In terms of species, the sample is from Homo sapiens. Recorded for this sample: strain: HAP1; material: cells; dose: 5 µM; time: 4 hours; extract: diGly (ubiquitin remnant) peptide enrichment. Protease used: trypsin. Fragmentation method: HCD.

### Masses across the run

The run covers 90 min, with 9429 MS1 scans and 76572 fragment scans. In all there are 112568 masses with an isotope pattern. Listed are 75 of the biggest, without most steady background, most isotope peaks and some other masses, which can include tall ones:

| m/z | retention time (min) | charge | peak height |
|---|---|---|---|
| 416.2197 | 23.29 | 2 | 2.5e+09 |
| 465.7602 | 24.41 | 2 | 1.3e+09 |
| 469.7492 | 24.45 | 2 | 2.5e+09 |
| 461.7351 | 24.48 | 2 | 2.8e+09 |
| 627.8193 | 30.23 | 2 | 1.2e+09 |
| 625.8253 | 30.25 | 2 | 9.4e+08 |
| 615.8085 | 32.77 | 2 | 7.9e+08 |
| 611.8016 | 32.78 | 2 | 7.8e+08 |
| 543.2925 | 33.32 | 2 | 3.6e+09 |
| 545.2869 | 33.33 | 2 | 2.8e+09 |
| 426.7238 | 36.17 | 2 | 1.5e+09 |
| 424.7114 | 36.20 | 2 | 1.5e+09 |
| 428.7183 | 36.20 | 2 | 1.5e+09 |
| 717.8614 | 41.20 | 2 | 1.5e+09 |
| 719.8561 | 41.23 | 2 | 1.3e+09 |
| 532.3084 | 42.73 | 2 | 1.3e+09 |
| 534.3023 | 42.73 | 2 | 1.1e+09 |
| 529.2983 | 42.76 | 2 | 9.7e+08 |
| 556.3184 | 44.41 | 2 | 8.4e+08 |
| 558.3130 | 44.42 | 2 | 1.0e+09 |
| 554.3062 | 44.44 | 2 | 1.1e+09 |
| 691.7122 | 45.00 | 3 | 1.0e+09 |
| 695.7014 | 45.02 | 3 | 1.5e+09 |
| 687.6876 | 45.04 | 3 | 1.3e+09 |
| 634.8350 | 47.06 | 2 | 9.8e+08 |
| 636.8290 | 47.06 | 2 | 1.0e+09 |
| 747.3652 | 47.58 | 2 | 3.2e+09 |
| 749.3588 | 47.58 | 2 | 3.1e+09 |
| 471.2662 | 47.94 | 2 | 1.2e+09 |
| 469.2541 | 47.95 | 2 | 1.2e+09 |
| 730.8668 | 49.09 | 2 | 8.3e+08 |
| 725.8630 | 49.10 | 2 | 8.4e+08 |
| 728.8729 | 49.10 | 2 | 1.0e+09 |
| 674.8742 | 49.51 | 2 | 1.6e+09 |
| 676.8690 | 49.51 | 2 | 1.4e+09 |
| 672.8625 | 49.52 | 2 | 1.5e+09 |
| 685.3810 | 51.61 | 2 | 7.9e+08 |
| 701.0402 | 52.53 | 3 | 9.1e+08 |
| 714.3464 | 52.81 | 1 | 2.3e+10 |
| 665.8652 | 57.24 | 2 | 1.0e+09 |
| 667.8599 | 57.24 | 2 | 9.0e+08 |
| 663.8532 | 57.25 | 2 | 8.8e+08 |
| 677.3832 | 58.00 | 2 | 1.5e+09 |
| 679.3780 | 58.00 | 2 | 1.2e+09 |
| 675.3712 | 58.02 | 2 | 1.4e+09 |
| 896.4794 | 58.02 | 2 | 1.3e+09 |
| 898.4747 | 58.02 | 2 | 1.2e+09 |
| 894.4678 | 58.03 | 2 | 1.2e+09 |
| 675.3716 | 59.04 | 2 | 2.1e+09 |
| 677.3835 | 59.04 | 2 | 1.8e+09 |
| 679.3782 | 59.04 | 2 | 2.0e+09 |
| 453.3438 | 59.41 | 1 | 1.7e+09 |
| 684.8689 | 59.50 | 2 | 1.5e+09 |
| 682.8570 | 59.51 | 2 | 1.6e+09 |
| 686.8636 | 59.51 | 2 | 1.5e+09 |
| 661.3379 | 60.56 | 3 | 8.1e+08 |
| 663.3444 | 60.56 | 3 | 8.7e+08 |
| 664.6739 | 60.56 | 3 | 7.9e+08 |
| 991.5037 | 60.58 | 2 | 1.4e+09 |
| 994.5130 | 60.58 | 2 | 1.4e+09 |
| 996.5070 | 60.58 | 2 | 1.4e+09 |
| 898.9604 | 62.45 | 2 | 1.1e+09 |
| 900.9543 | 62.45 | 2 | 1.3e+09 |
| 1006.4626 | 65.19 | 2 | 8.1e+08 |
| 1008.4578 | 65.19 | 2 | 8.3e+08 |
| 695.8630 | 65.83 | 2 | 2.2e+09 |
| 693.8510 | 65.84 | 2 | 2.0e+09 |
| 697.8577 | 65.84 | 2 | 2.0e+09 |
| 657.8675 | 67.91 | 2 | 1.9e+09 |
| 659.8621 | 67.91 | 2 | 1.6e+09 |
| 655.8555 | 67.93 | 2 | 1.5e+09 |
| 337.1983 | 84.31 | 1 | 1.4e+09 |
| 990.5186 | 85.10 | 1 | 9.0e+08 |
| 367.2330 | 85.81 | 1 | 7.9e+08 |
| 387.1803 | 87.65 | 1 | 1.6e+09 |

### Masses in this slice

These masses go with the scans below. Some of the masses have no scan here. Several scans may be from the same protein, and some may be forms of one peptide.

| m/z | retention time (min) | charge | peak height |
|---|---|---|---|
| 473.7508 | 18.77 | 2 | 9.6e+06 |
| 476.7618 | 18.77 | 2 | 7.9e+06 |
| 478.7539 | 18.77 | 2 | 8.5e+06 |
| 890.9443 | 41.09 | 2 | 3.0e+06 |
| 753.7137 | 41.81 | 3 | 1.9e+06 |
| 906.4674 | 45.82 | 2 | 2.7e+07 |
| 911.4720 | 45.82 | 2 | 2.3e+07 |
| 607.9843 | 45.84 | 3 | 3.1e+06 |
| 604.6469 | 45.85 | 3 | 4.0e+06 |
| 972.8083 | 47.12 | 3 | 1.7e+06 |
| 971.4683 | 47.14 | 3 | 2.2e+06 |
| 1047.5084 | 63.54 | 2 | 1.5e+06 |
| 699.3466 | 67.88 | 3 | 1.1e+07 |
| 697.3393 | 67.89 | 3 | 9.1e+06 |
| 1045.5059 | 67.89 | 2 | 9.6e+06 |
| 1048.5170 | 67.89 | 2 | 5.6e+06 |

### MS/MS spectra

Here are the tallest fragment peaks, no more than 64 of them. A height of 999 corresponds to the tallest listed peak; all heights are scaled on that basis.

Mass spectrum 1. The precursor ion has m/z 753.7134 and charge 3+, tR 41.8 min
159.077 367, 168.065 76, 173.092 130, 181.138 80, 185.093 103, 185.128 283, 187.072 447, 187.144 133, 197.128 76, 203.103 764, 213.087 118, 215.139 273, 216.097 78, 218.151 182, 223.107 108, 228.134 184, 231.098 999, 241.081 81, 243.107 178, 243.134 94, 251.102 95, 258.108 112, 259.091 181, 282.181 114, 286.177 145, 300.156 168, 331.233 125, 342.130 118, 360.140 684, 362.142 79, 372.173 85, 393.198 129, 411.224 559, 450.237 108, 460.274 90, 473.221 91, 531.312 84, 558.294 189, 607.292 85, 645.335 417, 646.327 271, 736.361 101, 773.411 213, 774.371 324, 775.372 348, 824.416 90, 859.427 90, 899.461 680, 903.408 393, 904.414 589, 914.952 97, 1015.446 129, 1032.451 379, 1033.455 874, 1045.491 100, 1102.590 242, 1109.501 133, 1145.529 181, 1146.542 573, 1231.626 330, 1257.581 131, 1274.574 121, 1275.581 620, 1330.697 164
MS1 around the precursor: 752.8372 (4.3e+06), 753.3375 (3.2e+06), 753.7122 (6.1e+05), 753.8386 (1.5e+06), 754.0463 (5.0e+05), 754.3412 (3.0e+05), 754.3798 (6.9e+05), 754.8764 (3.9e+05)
Hits:
- DALNQATSQVESK(gg)QNAELAK (0.99)
Source protein: Ribosome-binding protein 1 (RRBP1, Q9P2E9)
Fragment assignments:
ion	m/z
a2	159.077
b2	187.072
y2	218.151
b3	300.156
y3	331.233
y4	460.274
y5	531.312
y7	773.411
y15++	859.427
y16-NH3++	914.952
y9	1102.590
y10	1231.626
y11	1330.697

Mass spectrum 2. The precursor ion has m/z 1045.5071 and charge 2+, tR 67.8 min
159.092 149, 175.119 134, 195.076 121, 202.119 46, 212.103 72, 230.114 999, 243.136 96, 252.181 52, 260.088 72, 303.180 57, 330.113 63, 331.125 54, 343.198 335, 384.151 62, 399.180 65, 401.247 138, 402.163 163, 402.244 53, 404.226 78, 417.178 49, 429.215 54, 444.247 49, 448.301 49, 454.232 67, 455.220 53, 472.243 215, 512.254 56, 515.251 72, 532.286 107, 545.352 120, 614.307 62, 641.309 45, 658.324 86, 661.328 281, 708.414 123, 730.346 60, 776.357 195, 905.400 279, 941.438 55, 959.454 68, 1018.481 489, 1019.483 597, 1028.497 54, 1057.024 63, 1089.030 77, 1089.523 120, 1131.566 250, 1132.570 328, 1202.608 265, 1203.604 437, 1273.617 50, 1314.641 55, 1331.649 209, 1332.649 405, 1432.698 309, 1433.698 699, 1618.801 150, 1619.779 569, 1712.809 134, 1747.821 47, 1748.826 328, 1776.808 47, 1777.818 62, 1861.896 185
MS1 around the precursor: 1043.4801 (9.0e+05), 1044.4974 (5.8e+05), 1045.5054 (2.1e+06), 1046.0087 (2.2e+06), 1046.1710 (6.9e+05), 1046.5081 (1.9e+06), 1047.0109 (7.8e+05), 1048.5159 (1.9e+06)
Hits:
- TQLEWTEAILEDEQTQR (0.99)
Source protein: Ribosome-binding protein 1 (RRBP1, Q9P2E9)
Fragment assignments:
ion	m/z
imm. W	159.092
y1	175.119
a2	202.119
b2-H2O	212.103
b2	230.114
LE internal	243.136
y2	303.180
b3	343.198
y3	404.226
EWT internal	417.178
LEW internal	429.215
a4	444.247
b4-H2O	454.232
b4-NH3	455.220
b4	472.243
y4-NH3	515.251
y4	532.286
b5	658.324
y5	661.328
y6	776.357
y7	905.400
b8-H2O	941.438
b8	959.454
y8	1018.481
y8 iso1	1019.483
y9	1131.566
y9 iso1	1132.570
y10	1202.608
y11	1331.649
y12	1432.698
y13	1618.801
y14	1747.821

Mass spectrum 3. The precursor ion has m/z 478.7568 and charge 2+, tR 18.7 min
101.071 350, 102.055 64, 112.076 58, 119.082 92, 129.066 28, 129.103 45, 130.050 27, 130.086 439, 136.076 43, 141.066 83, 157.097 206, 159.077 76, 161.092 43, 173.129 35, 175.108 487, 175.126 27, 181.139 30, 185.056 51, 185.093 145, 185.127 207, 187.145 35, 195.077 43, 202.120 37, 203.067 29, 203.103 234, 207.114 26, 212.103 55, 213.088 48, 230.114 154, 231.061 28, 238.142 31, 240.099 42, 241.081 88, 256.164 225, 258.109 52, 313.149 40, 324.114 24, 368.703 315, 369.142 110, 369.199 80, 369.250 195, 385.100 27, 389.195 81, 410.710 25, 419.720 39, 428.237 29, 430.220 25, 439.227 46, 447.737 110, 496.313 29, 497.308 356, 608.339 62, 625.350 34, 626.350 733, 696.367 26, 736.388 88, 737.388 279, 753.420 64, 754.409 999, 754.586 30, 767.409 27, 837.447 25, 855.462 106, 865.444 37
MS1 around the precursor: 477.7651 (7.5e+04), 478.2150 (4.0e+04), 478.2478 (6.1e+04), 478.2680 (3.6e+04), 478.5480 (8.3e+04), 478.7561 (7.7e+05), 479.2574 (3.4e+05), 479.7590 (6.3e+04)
Hits:
- TTQEQLAR(+10) (0.99)
Source protein: Ribosome-binding protein 1 (RRBP1, Q9P2E9)
Fragment assignments:
ion	m/z
imm. Q	101.071
imm. E	102.055
a2	175.108
b2-H2O	185.093
y1	185.127
TQ-CO internal	202.120
b2	203.103
TQ-H2O internal	212.103
TQ internal	230.114
QE-H2O internal	240.099
y2	256.164
QE internal	258.109
b3-H2O	313.149
y6-H2O++	368.703
y6-NH3++	369.199
y3	369.250
y7-NH3++	419.720
y7++	428.237
y4	497.308
y5-H2O	608.339
y5	626.350
y6-NH3	737.388
y6	754.409
y7-H2O	837.447
y7	855.462

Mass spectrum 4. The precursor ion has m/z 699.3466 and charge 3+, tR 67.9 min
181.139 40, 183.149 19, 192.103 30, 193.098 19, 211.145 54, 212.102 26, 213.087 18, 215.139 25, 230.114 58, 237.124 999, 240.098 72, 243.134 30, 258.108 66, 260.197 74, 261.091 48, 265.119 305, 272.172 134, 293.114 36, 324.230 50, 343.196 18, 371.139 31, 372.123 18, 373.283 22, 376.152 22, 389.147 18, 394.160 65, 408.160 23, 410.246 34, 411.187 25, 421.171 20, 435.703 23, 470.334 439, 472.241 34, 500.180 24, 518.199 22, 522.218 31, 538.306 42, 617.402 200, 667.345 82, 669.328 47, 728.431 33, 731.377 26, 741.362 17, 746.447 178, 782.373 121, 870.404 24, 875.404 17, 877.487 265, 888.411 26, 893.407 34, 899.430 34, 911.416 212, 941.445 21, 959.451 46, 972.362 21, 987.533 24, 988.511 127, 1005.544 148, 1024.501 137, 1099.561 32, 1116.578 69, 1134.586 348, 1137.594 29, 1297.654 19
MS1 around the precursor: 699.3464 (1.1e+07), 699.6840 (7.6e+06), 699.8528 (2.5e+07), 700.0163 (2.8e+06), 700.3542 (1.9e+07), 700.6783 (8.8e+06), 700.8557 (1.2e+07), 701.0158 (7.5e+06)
Compared with scan 2, this peptide measures about 6.02 Da heavier. Shared peaks include that scan's b2, b3, b4 and b8. Shifted by that mass: scan 2's y1 to 181.139, y3 to 410.246, y4 to 538.306, y5 to 667.345, y6 to 782.373.
Hits:
- TQLEWTEAILEDEQTQR(+6) (0.99)
Source protein: Ribosome-binding protein 1 (RRBP1, Q9P2E9)
Fragment assignments:
ion	m/z
y1	181.139
b2-H2O	212.102
b2-NH3	213.087
b2	230.114
b3	343.196
y3	410.246
b4	472.241
y4	538.306
y5	667.345
y11++	669.328
b6-H2O	741.362
y6	782.373
b7-H2O	870.404
b7	888.411
y7-H2O	893.407
y7	911.416
b8-H2O	941.445
b8	959.451
y8	1024.501
y9	1137.594

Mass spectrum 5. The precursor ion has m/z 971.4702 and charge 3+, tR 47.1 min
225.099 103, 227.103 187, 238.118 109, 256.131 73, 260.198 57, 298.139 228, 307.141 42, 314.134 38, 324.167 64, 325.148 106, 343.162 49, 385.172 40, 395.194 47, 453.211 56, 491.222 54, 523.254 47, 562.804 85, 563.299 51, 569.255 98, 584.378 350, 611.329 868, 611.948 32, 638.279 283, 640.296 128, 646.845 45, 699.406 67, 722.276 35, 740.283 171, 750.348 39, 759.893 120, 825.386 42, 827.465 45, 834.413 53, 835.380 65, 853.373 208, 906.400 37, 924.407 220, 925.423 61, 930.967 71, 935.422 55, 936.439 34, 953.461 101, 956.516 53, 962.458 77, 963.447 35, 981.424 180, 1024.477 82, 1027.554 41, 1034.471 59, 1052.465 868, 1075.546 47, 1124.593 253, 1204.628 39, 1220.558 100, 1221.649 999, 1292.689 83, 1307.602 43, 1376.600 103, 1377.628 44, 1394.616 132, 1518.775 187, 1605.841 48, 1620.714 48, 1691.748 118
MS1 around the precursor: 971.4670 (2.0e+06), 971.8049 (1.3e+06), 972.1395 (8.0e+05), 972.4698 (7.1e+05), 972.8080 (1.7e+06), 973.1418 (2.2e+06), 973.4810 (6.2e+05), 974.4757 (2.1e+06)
Hits:
- SHVEDGDIAGAPASSPEAPPAEQDPVQLK (0.99)
Source protein: Ribosome-binding protein 1 (RRBP1, Q9P2E9)
Fragment assignments:
ion	m/z
b2	225.099
PE internal	227.103
PAS-H2O internal	238.118
PAS internal	256.131
y2	260.198
PEA internal	298.139
SPE internal	314.134
b3	324.167
PASS internal	343.162
SPEA internal	385.172
PEAP internal	395.194
b4	453.211
b10++	491.222
PPAEQ internal	523.254
y10++	562.804
PASSPE internal	569.255
y5	584.378
y11++	611.329
PPAEQD internal	638.279
y12++	646.845
y6	699.406
b7-H2O	722.276
b7	740.283
y14++	759.893
y7	827.465
b8	853.373
b9-H2O	906.400
b9	924.407
y18++	930.967
y8	956.516
b10	981.424
a11	1024.477
y9	1027.554
b11-H2O	1034.471
b11	1052.465
y10	1124.593
y11-NH3	1204.628
b13	1220.558
y11	1221.649
y12	1292.689
b14	1307.602
b15-H2O	1376.600
b15	1394.616
y14	1518.775
y15	1605.841
b17	1620.714
b18	1691.748

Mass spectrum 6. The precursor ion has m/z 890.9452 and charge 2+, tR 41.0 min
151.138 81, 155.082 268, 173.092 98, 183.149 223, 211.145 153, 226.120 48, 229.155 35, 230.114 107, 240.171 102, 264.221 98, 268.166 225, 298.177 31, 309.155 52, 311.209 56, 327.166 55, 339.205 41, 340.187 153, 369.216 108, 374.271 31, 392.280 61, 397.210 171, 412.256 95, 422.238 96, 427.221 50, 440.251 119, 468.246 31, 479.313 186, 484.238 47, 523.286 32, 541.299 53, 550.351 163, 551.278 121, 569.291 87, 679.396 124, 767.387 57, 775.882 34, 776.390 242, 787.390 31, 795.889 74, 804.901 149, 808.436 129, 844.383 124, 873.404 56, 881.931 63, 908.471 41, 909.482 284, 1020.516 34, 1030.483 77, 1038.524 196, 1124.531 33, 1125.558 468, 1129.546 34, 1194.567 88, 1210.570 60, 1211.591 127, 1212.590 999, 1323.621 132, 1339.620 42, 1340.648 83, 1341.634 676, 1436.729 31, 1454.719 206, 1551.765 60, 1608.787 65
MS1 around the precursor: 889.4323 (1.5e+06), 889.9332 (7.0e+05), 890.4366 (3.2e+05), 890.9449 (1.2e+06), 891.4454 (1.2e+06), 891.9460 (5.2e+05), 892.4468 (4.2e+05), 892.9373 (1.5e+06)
Hits:
- TAGPLESSETEEASQLK(+4) (0.99)
Source protein: Ribosome-binding protein 1 (RRBP1, Q9P2E9)
Fragment assignments:
ion	m/z
y1	151.138
b2-H2O	155.082
b2	173.092
PL-CO internal	183.149
PL internal	211.145
AGP internal	226.120
b3	230.114
y2	264.221
GPL internal	268.166
b4-H2O	309.155
b4	327.166
AGPL internal	339.205
PLE internal	340.187
y3-H2O	374.271
y3	392.280
GPLE internal	397.210
a5	412.256
b5-H2O	422.238
PLES internal	427.221
b5	440.251
y4	479.313
a6	541.299
y5	550.351
b6-H2O	551.278
b6	569.291
y6	679.396
y14-H2O++	767.387
y14++	776.390
y15-H2O++	795.889
y15++	804.901
y7	808.436
precursor-H2O++	881.931
y8	909.482
y9-H2O	1020.516
y9	1038.524
y10	1125.558
y11	1212.590
y12-H2O	1323.621
y12	1341.634
y13	1454.719
y14	1551.765
y15	1608.787

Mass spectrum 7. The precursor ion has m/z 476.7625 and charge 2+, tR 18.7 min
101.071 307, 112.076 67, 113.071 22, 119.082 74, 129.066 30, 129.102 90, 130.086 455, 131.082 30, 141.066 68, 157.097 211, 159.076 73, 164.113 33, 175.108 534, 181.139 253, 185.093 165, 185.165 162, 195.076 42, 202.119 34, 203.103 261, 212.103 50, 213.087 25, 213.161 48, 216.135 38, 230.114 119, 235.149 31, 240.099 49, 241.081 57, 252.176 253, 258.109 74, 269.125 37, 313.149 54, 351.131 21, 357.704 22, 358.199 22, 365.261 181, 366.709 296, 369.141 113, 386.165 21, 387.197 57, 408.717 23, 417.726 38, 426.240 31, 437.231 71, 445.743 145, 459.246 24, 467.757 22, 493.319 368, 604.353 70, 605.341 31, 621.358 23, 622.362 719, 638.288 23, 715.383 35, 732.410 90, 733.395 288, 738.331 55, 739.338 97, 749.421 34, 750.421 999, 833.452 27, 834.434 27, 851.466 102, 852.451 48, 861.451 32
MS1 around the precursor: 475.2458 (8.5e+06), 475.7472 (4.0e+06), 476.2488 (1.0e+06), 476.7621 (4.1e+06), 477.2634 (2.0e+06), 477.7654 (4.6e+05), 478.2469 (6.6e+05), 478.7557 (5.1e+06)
Relative to scan 3, the neutral mass is about 3.99 Da lighter. The peaks in common include scan 3's b2. Moved by the same mass: scan 3's y1 to 181.139, y2 to 252.176, y3 to 365.261, y4 to 493.319, y5 to 622.362.
Hits:
- TTQEQLAR(+6) (0.99)
Source protein: Ribosome-binding protein 1 (RRBP1, Q9P2E9)
Fragment assignments:
ion	m/z
imm. Q	101.071
y1-NH3	164.113
a2	175.108
y1	181.139
b2-H2O	185.093
TQ-CO internal	202.119
b2	203.103
TQ-H2O internal	212.103
TQ internal	230.114
y2-NH3	235.149
QE-H2O internal	240.099
y2	252.176
QE internal	258.109
b3-H2O	313.149
y3	365.261
y6-H2O++	366.709
QEQ internal	386.165
y7-NH3++	417.726
y7++	426.240
precursor-H2O++	467.757
y4	493.319
y5-H2O	604.353
y5-NH3	605.341
y5	622.362
y6-H2O	732.410
y6-NH3	733.395
y6	750.421
y7-H2O	833.452
y7	851.466

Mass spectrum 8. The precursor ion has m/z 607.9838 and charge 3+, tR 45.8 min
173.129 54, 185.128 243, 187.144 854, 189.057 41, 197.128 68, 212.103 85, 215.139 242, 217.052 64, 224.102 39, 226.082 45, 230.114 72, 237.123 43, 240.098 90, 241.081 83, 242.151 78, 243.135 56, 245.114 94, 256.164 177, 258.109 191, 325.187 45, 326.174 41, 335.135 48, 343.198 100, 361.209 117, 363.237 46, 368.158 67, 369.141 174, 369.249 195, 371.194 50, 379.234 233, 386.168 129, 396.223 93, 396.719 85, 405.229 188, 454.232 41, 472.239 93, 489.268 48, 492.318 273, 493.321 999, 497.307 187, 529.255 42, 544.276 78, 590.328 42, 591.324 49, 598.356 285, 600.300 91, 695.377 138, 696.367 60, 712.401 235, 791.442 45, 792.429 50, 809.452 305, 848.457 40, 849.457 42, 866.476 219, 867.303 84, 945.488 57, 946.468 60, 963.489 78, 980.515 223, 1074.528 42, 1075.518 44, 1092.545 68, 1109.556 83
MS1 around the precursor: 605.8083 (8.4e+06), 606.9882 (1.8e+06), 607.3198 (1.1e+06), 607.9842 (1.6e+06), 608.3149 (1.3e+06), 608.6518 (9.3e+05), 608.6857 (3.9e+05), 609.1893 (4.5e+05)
Hits:
- TLQEQLENGPNTQLAR(+10) (0.99)
Source protein: Ribosome-binding protein 1 (RRBP1, Q9P2E9)
Fragment assignments:
ion	m/z
y1	185.128
a2	187.144
b2-H2O	197.128
PN internal	212.103
b2	215.139
TQ internal	230.114
QE-H2O internal	240.098
LQ internal	242.151
LE internal	243.135
y2	256.164
QE internal	258.109
b3-H2O	325.187
b3-NH3	326.174
b3	343.198
QEQ-H2O internal	368.158
y3	369.249
LQE internal	371.194
QEQ internal	386.168
y7-H2O++	396.223
y7-NH3++	396.719
y7++	405.229
b4-H2O	454.232
b4	472.239
y4	497.307
y5	598.356
b5	600.300
b6-H2O	695.377
y6	712.401
y7-H2O	791.442
y7-NH3	792.429
y7	809.452
y8-H2O	848.457
y8-H2O iso1	849.457
y8	866.476
y9-NH3	963.489
y9	980.515
b10-H2O	1092.545
y10	1109.556

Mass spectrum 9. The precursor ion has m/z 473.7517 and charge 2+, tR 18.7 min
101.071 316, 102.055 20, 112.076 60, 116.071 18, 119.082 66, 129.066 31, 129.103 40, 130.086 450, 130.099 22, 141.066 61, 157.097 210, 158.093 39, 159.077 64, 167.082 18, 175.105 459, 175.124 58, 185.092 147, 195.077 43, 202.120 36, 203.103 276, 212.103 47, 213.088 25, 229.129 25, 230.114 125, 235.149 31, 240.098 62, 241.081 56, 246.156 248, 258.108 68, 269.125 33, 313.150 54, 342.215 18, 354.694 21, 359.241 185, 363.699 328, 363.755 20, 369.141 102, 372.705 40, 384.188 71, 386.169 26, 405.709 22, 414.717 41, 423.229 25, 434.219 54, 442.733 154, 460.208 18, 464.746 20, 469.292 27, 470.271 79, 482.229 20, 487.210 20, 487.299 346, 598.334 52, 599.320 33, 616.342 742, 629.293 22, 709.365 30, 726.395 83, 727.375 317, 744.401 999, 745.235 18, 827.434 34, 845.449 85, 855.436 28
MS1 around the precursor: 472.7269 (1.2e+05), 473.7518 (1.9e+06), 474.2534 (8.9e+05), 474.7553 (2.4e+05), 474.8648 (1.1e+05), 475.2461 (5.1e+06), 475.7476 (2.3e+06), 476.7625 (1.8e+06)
Against scan 7, this peptide measures about 6.02 Da lighter. Shared peaks include scan 7's b2. Moved by the same mass: scan 7's y2 to 246.156, y3 to 359.241, y4 to 487.299, y5 to 616.342, y6 to 744.401.
Hits:
- TTQEQLAR (0.99)
Source protein: Ribosome-binding protein 1 (RRBP1, Q9P2E9)
Fragment assignments:
ion	m/z
imm. Q	101.071
imm. E	102.055
y1-NH3	158.093
a2	175.105
b2-H2O	185.092
TQ-CO internal	202.120
b2	203.103
TQ-H2O internal	212.103
y2-NH3	229.129
TQ internal	230.114
QE-H2O internal	240.098
y2	246.156
QE internal	258.108
b3-H2O	313.150
y3-NH3	342.215
y3	359.241
y6-H2O++	363.699
y6++	372.705
QEQ internal	386.169
y7-NH3++	414.717
y7++	423.229
b4	460.208
precursor-H2O++	464.746
y4-H2O	469.292
y4-NH3	470.271
y4	487.299
y5-H2O	598.334
y5-NH3	599.320
y5	616.342
y6-H2O	726.395
y6-NH3	727.375
y6	744.401
y7-H2O	827.434
y7	845.449

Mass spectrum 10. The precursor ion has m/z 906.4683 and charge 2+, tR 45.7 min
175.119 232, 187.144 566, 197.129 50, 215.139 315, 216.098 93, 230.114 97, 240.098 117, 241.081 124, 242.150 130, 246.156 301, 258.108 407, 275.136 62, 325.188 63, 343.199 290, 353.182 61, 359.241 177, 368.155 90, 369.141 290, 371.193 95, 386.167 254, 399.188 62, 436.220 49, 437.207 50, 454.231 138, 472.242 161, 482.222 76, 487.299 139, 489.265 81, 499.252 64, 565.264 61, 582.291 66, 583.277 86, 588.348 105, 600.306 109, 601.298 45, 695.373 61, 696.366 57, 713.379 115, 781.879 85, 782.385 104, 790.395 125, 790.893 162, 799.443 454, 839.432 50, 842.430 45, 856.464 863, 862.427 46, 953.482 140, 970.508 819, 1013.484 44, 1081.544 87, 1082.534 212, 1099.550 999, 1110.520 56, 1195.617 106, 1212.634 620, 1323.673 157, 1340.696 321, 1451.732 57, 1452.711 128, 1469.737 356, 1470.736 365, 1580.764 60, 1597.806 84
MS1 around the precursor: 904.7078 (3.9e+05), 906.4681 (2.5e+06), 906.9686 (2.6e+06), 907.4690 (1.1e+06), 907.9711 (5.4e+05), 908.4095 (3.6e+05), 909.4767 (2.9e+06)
Compared with scan 8, this peptide measures about 10.01 Da lighter. The peaks in common include that scan's b2, b3 and b4. Moved by the same mass: scan 8's y1 to 175.119, y2 to 246.156, y3 to 359.241, y4 to 487.299, y5 to 588.348.
Hits:
- TLQEQLENGPNTQLAR (0.99)
Source protein: Ribosome-binding protein 1 (RRBP1, Q9P2E9)
Fragment assignments:
ion	m/z
y1	175.119
a2	187.144
b2-H2O	197.129
b2	215.139
NT internal	216.098
TQ internal	230.114
QE-H2O internal	240.098
LQ internal	242.150
y2	246.156
QE internal	258.108
b3-H2O	325.188
b3	343.199
LQE-H2O internal	353.182
y3	359.241
QEQ-H2O internal	368.155
LQE internal	371.193
QEQ internal	386.167
b4-H2O	454.231
b4	472.242
y4	487.299
LQEQ internal	499.252
b5-H2O	582.291
b5-NH3	583.277
y5	588.348
b6-H2O	695.373
b6	713.379
y14-H2O++	790.395
y14-NH3++	790.893
y7	799.443
y8-NH3	839.432
b7	842.430
y8	856.464
y9-NH3	953.482
y9	970.508
b9	1013.484
y10-H2O	1081.544
y10	1099.550
y11-NH3	1195.617
y11	1212.634
y12-NH3	1323.673
y12	1340.696
y13-H2O	1451.732
y13-NH3	1452.711
y13	1469.737
y13 iso1	1470.736
y14-NH3	1580.764
y14	1597.806

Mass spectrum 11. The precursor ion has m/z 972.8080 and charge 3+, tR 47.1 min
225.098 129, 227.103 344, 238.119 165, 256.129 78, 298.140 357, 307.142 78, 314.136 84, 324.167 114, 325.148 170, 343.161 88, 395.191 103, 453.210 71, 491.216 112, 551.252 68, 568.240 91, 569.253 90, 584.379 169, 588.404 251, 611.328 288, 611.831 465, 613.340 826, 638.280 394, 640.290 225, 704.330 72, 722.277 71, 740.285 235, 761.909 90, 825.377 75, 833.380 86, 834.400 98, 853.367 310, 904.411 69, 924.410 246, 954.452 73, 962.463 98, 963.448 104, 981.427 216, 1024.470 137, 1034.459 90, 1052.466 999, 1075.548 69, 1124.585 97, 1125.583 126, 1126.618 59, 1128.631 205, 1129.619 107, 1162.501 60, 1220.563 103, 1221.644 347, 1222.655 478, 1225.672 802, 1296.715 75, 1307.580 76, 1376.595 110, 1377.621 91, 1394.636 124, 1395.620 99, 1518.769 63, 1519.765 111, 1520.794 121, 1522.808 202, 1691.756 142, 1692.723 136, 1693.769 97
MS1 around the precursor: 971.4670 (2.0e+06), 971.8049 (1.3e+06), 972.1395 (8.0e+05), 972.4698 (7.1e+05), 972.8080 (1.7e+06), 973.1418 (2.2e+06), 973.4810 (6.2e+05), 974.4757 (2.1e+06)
Against scan 5, the neutral mass is about 4.01 Da heavier. Shared peaks include scan 5's b9, b10, b10++, b11, b13, b14, b15 and b18. Shifted by that mass, divided by the ion's charge: scan 5's y5 to 588.404, y10 to 1128.631, y11 to 1225.672, y11++ to 613.340, y12 to 1296.715.
Hits:
- SHVEDGDIAGAPASSPEAPPAEQDPVQLK(+4) (0.99)
Source protein: Ribosome-binding protein 1 (RRBP1, Q9P2E9)
Fragment assignments:
ion	m/z
b2	225.098
PE internal	227.103
PAS-H2O internal	238.119
PAS internal	256.129
PEA internal	298.140
SPE internal	314.136
b3	324.167
PASS internal	343.161
PEAP internal	395.191
b4	453.210
b10++	491.216
b5	568.240
y5	588.404
y11++	613.340
PPAEQD internal	638.280
b7-H2O	722.277
b7	740.285
y14++	761.909
a8	825.377
b8	853.367
b9	924.410
b10	981.427
a11	1024.470
b11-H2O	1034.459
b11	1052.466
y10	1128.631
b13	1220.563
y11	1225.672
y12	1296.715
b14	1307.580
b15-H2O	1376.595
b15	1394.636
y14	1522.808
b18	1691.756

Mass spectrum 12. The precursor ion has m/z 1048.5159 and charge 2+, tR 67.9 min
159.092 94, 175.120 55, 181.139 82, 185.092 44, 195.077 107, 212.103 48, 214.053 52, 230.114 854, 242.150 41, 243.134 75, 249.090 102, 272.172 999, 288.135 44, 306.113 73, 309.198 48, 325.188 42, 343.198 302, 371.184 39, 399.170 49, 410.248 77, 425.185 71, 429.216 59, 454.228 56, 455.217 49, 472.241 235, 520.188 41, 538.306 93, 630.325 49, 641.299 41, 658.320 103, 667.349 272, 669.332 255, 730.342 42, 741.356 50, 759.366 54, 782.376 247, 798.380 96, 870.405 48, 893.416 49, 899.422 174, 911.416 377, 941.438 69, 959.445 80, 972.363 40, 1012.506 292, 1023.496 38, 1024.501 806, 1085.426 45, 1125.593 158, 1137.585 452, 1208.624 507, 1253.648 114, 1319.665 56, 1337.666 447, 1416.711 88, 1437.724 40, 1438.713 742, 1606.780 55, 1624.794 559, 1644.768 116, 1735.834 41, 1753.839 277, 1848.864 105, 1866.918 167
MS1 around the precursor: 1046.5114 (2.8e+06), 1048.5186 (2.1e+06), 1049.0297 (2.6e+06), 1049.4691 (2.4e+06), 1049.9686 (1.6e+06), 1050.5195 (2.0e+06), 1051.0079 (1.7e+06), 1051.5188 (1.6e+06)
Same neutral mass as scan 4, in a different charge state and at about the same time. Recurring here: scan 4's y3, y4, y5, y6, y7, y8, y9 and y11++.
Hits:
- TQLEWTEAILEDEQTQR(+6) (0.99)
Source protein: Ribosome-binding protein 1 (RRBP1, Q9P2E9)
Fragment assignments:
ion	m/z
imm. W	159.092
y1	181.139
b2-H2O	212.103
b2	230.114
QL internal	242.150
LE internal	243.134
WT internal	288.135
y2	309.198
b3-H2O	325.188
b3	343.198
y3	410.248
LEW internal	429.216
b4-H2O	454.228
b4-NH3	455.217
b4	472.241
y4	538.306
a5	630.325
b5-NH3	641.299
b5	658.320
y5	667.349
y11++	669.332
b6-H2O	741.356
b6	759.366
y6	782.376
b7-H2O	870.405
y7	911.416
b8-H2O	941.438
b8	959.445
y8	1024.501
y9	1137.585
y10	1208.624
y11-H2O	1319.665
y11	1337.666
y12	1438.713
y13-H2O	1606.780
y13	1624.794
y14-H2O	1735.834
y14	1753.839
y15	1866.918

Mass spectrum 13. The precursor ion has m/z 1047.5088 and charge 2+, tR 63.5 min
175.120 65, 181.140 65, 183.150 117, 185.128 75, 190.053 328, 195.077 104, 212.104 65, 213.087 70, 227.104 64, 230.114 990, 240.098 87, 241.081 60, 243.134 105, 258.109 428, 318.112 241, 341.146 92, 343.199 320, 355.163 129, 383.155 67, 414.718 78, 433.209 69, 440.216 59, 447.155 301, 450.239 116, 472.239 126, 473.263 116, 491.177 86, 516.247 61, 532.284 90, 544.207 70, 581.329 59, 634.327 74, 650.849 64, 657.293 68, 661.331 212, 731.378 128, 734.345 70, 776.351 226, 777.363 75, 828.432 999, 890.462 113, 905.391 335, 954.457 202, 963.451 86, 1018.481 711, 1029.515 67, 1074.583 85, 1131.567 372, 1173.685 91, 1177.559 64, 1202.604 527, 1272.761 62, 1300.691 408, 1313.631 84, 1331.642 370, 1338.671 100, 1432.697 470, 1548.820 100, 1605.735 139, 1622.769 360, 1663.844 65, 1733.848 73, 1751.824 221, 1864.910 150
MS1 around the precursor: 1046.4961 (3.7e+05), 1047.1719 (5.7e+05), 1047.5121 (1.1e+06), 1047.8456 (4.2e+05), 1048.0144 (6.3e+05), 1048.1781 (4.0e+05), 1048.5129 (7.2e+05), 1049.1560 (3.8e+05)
Compared with scan 2, the neutral mass is about 4.00 Da heavier. Recurring here: that scan's y5, y6, y7, y8, y9, y10, y11 and y12. Moved by the same mass: that scan's b8 to 963.451, y13 to 1622.769, y14 to 1751.824.
Hits:
- TQLEW(kyn)TEAILEDEQTQR (0.90)
Source protein: Ribosome-binding protein 1 (RRBP1, Q9P2E9)
Fragment assignments:
ion	m/z
y1	175.120
AI internal	185.128
b2-H2O	212.104
b2-NH3	213.087
b2	230.114
EQ-H2O internal	240.098
LE internal	243.134
EQ internal	258.109
b3	343.199
LEW(kyn) internal	433.209
b4	472.239
y4	532.284
y5	661.331
y6	776.351
y7	905.391
b8	963.451
y8	1018.481
y9	1131.567
y10	1202.604
y11-H2O	1313.631
y11	1331.642
y12	1432.697
y13-NH3	1605.735
y13	1622.769
y14	1751.824
y15	1864.910

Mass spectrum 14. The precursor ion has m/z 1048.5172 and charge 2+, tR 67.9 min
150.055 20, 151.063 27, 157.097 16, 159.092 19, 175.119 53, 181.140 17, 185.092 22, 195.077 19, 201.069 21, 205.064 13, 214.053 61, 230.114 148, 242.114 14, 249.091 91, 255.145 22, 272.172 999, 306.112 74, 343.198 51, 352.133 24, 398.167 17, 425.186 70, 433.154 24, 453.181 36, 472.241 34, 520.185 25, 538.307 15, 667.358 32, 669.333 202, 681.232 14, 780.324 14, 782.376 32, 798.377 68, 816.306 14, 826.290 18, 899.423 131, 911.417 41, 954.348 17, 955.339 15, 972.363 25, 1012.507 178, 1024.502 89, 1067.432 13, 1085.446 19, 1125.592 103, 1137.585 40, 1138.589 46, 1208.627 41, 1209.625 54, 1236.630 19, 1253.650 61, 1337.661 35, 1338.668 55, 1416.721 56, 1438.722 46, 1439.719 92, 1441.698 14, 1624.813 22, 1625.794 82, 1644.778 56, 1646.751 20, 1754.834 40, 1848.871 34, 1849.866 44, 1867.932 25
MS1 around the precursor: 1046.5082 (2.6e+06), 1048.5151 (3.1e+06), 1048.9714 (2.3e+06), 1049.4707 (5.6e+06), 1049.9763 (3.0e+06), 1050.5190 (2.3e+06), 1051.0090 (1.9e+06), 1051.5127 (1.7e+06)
Same neutral mass as scan 4, at another charge and at about the same time. The peaks in common include scan 4's b4, y1, y4, y6, y7, y8, y9 and y11++.
Hits:
- TQLEWTEAILEDEQTQR(+6) (0.99)
Source protein: Ribosome-binding protein 1 (RRBP1, Q9P2E9)
Fragment assignments:
ion	m/z
imm. W	159.092
y1	181.140
b2	230.114
b3	343.198
b4	472.241
y4	538.307
y11++	669.333
y6	782.376
y7	911.417
y8	1024.502
y9	1137.585
y9 iso1	1138.589
y10	1208.627
y10 iso1	1209.625
y11	1337.661
y11 iso1	1338.668
y12	1438.722

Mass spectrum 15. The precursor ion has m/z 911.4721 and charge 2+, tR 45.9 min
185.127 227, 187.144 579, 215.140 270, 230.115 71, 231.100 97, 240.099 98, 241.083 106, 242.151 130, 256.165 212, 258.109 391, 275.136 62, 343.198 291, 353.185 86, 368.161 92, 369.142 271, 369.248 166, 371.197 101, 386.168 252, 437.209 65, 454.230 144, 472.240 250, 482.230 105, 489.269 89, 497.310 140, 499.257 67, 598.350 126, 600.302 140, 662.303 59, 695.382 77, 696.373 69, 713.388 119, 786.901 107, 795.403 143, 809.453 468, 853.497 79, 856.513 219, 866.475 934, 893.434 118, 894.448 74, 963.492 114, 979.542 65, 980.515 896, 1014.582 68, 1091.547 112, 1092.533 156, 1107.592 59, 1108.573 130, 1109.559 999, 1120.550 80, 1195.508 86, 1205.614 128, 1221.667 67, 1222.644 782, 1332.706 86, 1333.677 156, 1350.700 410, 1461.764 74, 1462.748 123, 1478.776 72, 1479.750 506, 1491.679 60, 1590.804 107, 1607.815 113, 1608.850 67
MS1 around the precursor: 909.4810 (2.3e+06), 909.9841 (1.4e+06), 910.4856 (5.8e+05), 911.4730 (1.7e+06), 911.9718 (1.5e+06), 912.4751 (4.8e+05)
The same neutral mass as scan 8, in a different charge state and at about the same time. Shared peaks include scan 8's y2, y3, y4, y5, y7, y8, y9 and y10.
Hits:
- TLQEQLENGPNTQLAR(+10) (0.99)
Source protein: Ribosome-binding protein 1 (RRBP1, Q9P2E9)
Fragment assignments:
ion	m/z
y1	185.127
a2	187.144
b2	215.140
TQ internal	230.115
QE-H2O internal	240.099
LQ internal	242.151
y2	256.165
QE internal	258.109
b3	343.198
y3	369.248
QEQ internal	386.168
b4-H2O	454.230
b4	472.240
y4	497.310
y5	598.350
b5	600.302
b6	713.388
y14-H2O++	795.403
y7	809.453
y8	866.475
y9-NH3	963.492
y9	980.515
y10-H2O	1091.547
b10-H2O	1092.533
y10	1109.559
y11-NH3	1205.614
y11	1222.644
y12-NH3	1333.677
y12	1350.700
y13	1479.750
y14	1607.815

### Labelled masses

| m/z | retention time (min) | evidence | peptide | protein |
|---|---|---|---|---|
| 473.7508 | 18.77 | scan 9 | TTQEQLAR | RRBP1 |
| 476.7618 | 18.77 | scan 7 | TTQEQLAR(+6) | RRBP1 |
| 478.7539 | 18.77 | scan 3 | TTQEQLAR(+10) | RRBP1 |
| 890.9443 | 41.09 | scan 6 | TAGPLESSETEEASQLK(+4) | RRBP1 |
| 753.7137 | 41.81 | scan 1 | DALNQATSQVESK(gg)QNAELAK | RRBP1 |
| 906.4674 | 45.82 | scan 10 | TLQEQLENGPNTQLAR | RRBP1 |
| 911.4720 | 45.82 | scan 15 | TLQEQLENGPNTQLAR(+10) | RRBP1 |
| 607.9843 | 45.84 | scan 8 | TLQEQLENGPNTQLAR(+10) | RRBP1 |
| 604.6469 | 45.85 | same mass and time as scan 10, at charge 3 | TLQEQLENGPNTQLAR | RRBP1 |
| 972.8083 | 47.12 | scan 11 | SHVEDGDIAGAPASSPEAPPAEQDPVQLK(+4) | RRBP1 |
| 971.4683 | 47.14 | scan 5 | SHVEDGDIAGAPASSPEAPPAEQDPVQLK | RRBP1 |
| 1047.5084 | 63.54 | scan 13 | TQLEW(kyn)TEAILEDEQTQR | RRBP1 |
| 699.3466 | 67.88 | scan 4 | TQLEWTEAILEDEQTQR(+6) | RRBP1 |
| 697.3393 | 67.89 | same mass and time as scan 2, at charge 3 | TQLEWTEAILEDEQTQR | RRBP1 |
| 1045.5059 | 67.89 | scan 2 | TQLEWTEAILEDEQTQR | RRBP1 |
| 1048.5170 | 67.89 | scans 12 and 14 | TQLEWTEAILEDEQTQR(+6) | RRBP1 |

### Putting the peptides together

- Scans 1, 2, 3, 4, 5, 6, 7, 8, 9, 10, 11, 12, 13, 14 and 15: 6 peptides of Ribosome-binding protein 1 (RRBP1, Q9P2E9). These scans cover residues 782-797, 807-826, 1263-1308, 1334-1350 and 1376-1383 of its 1410 residues.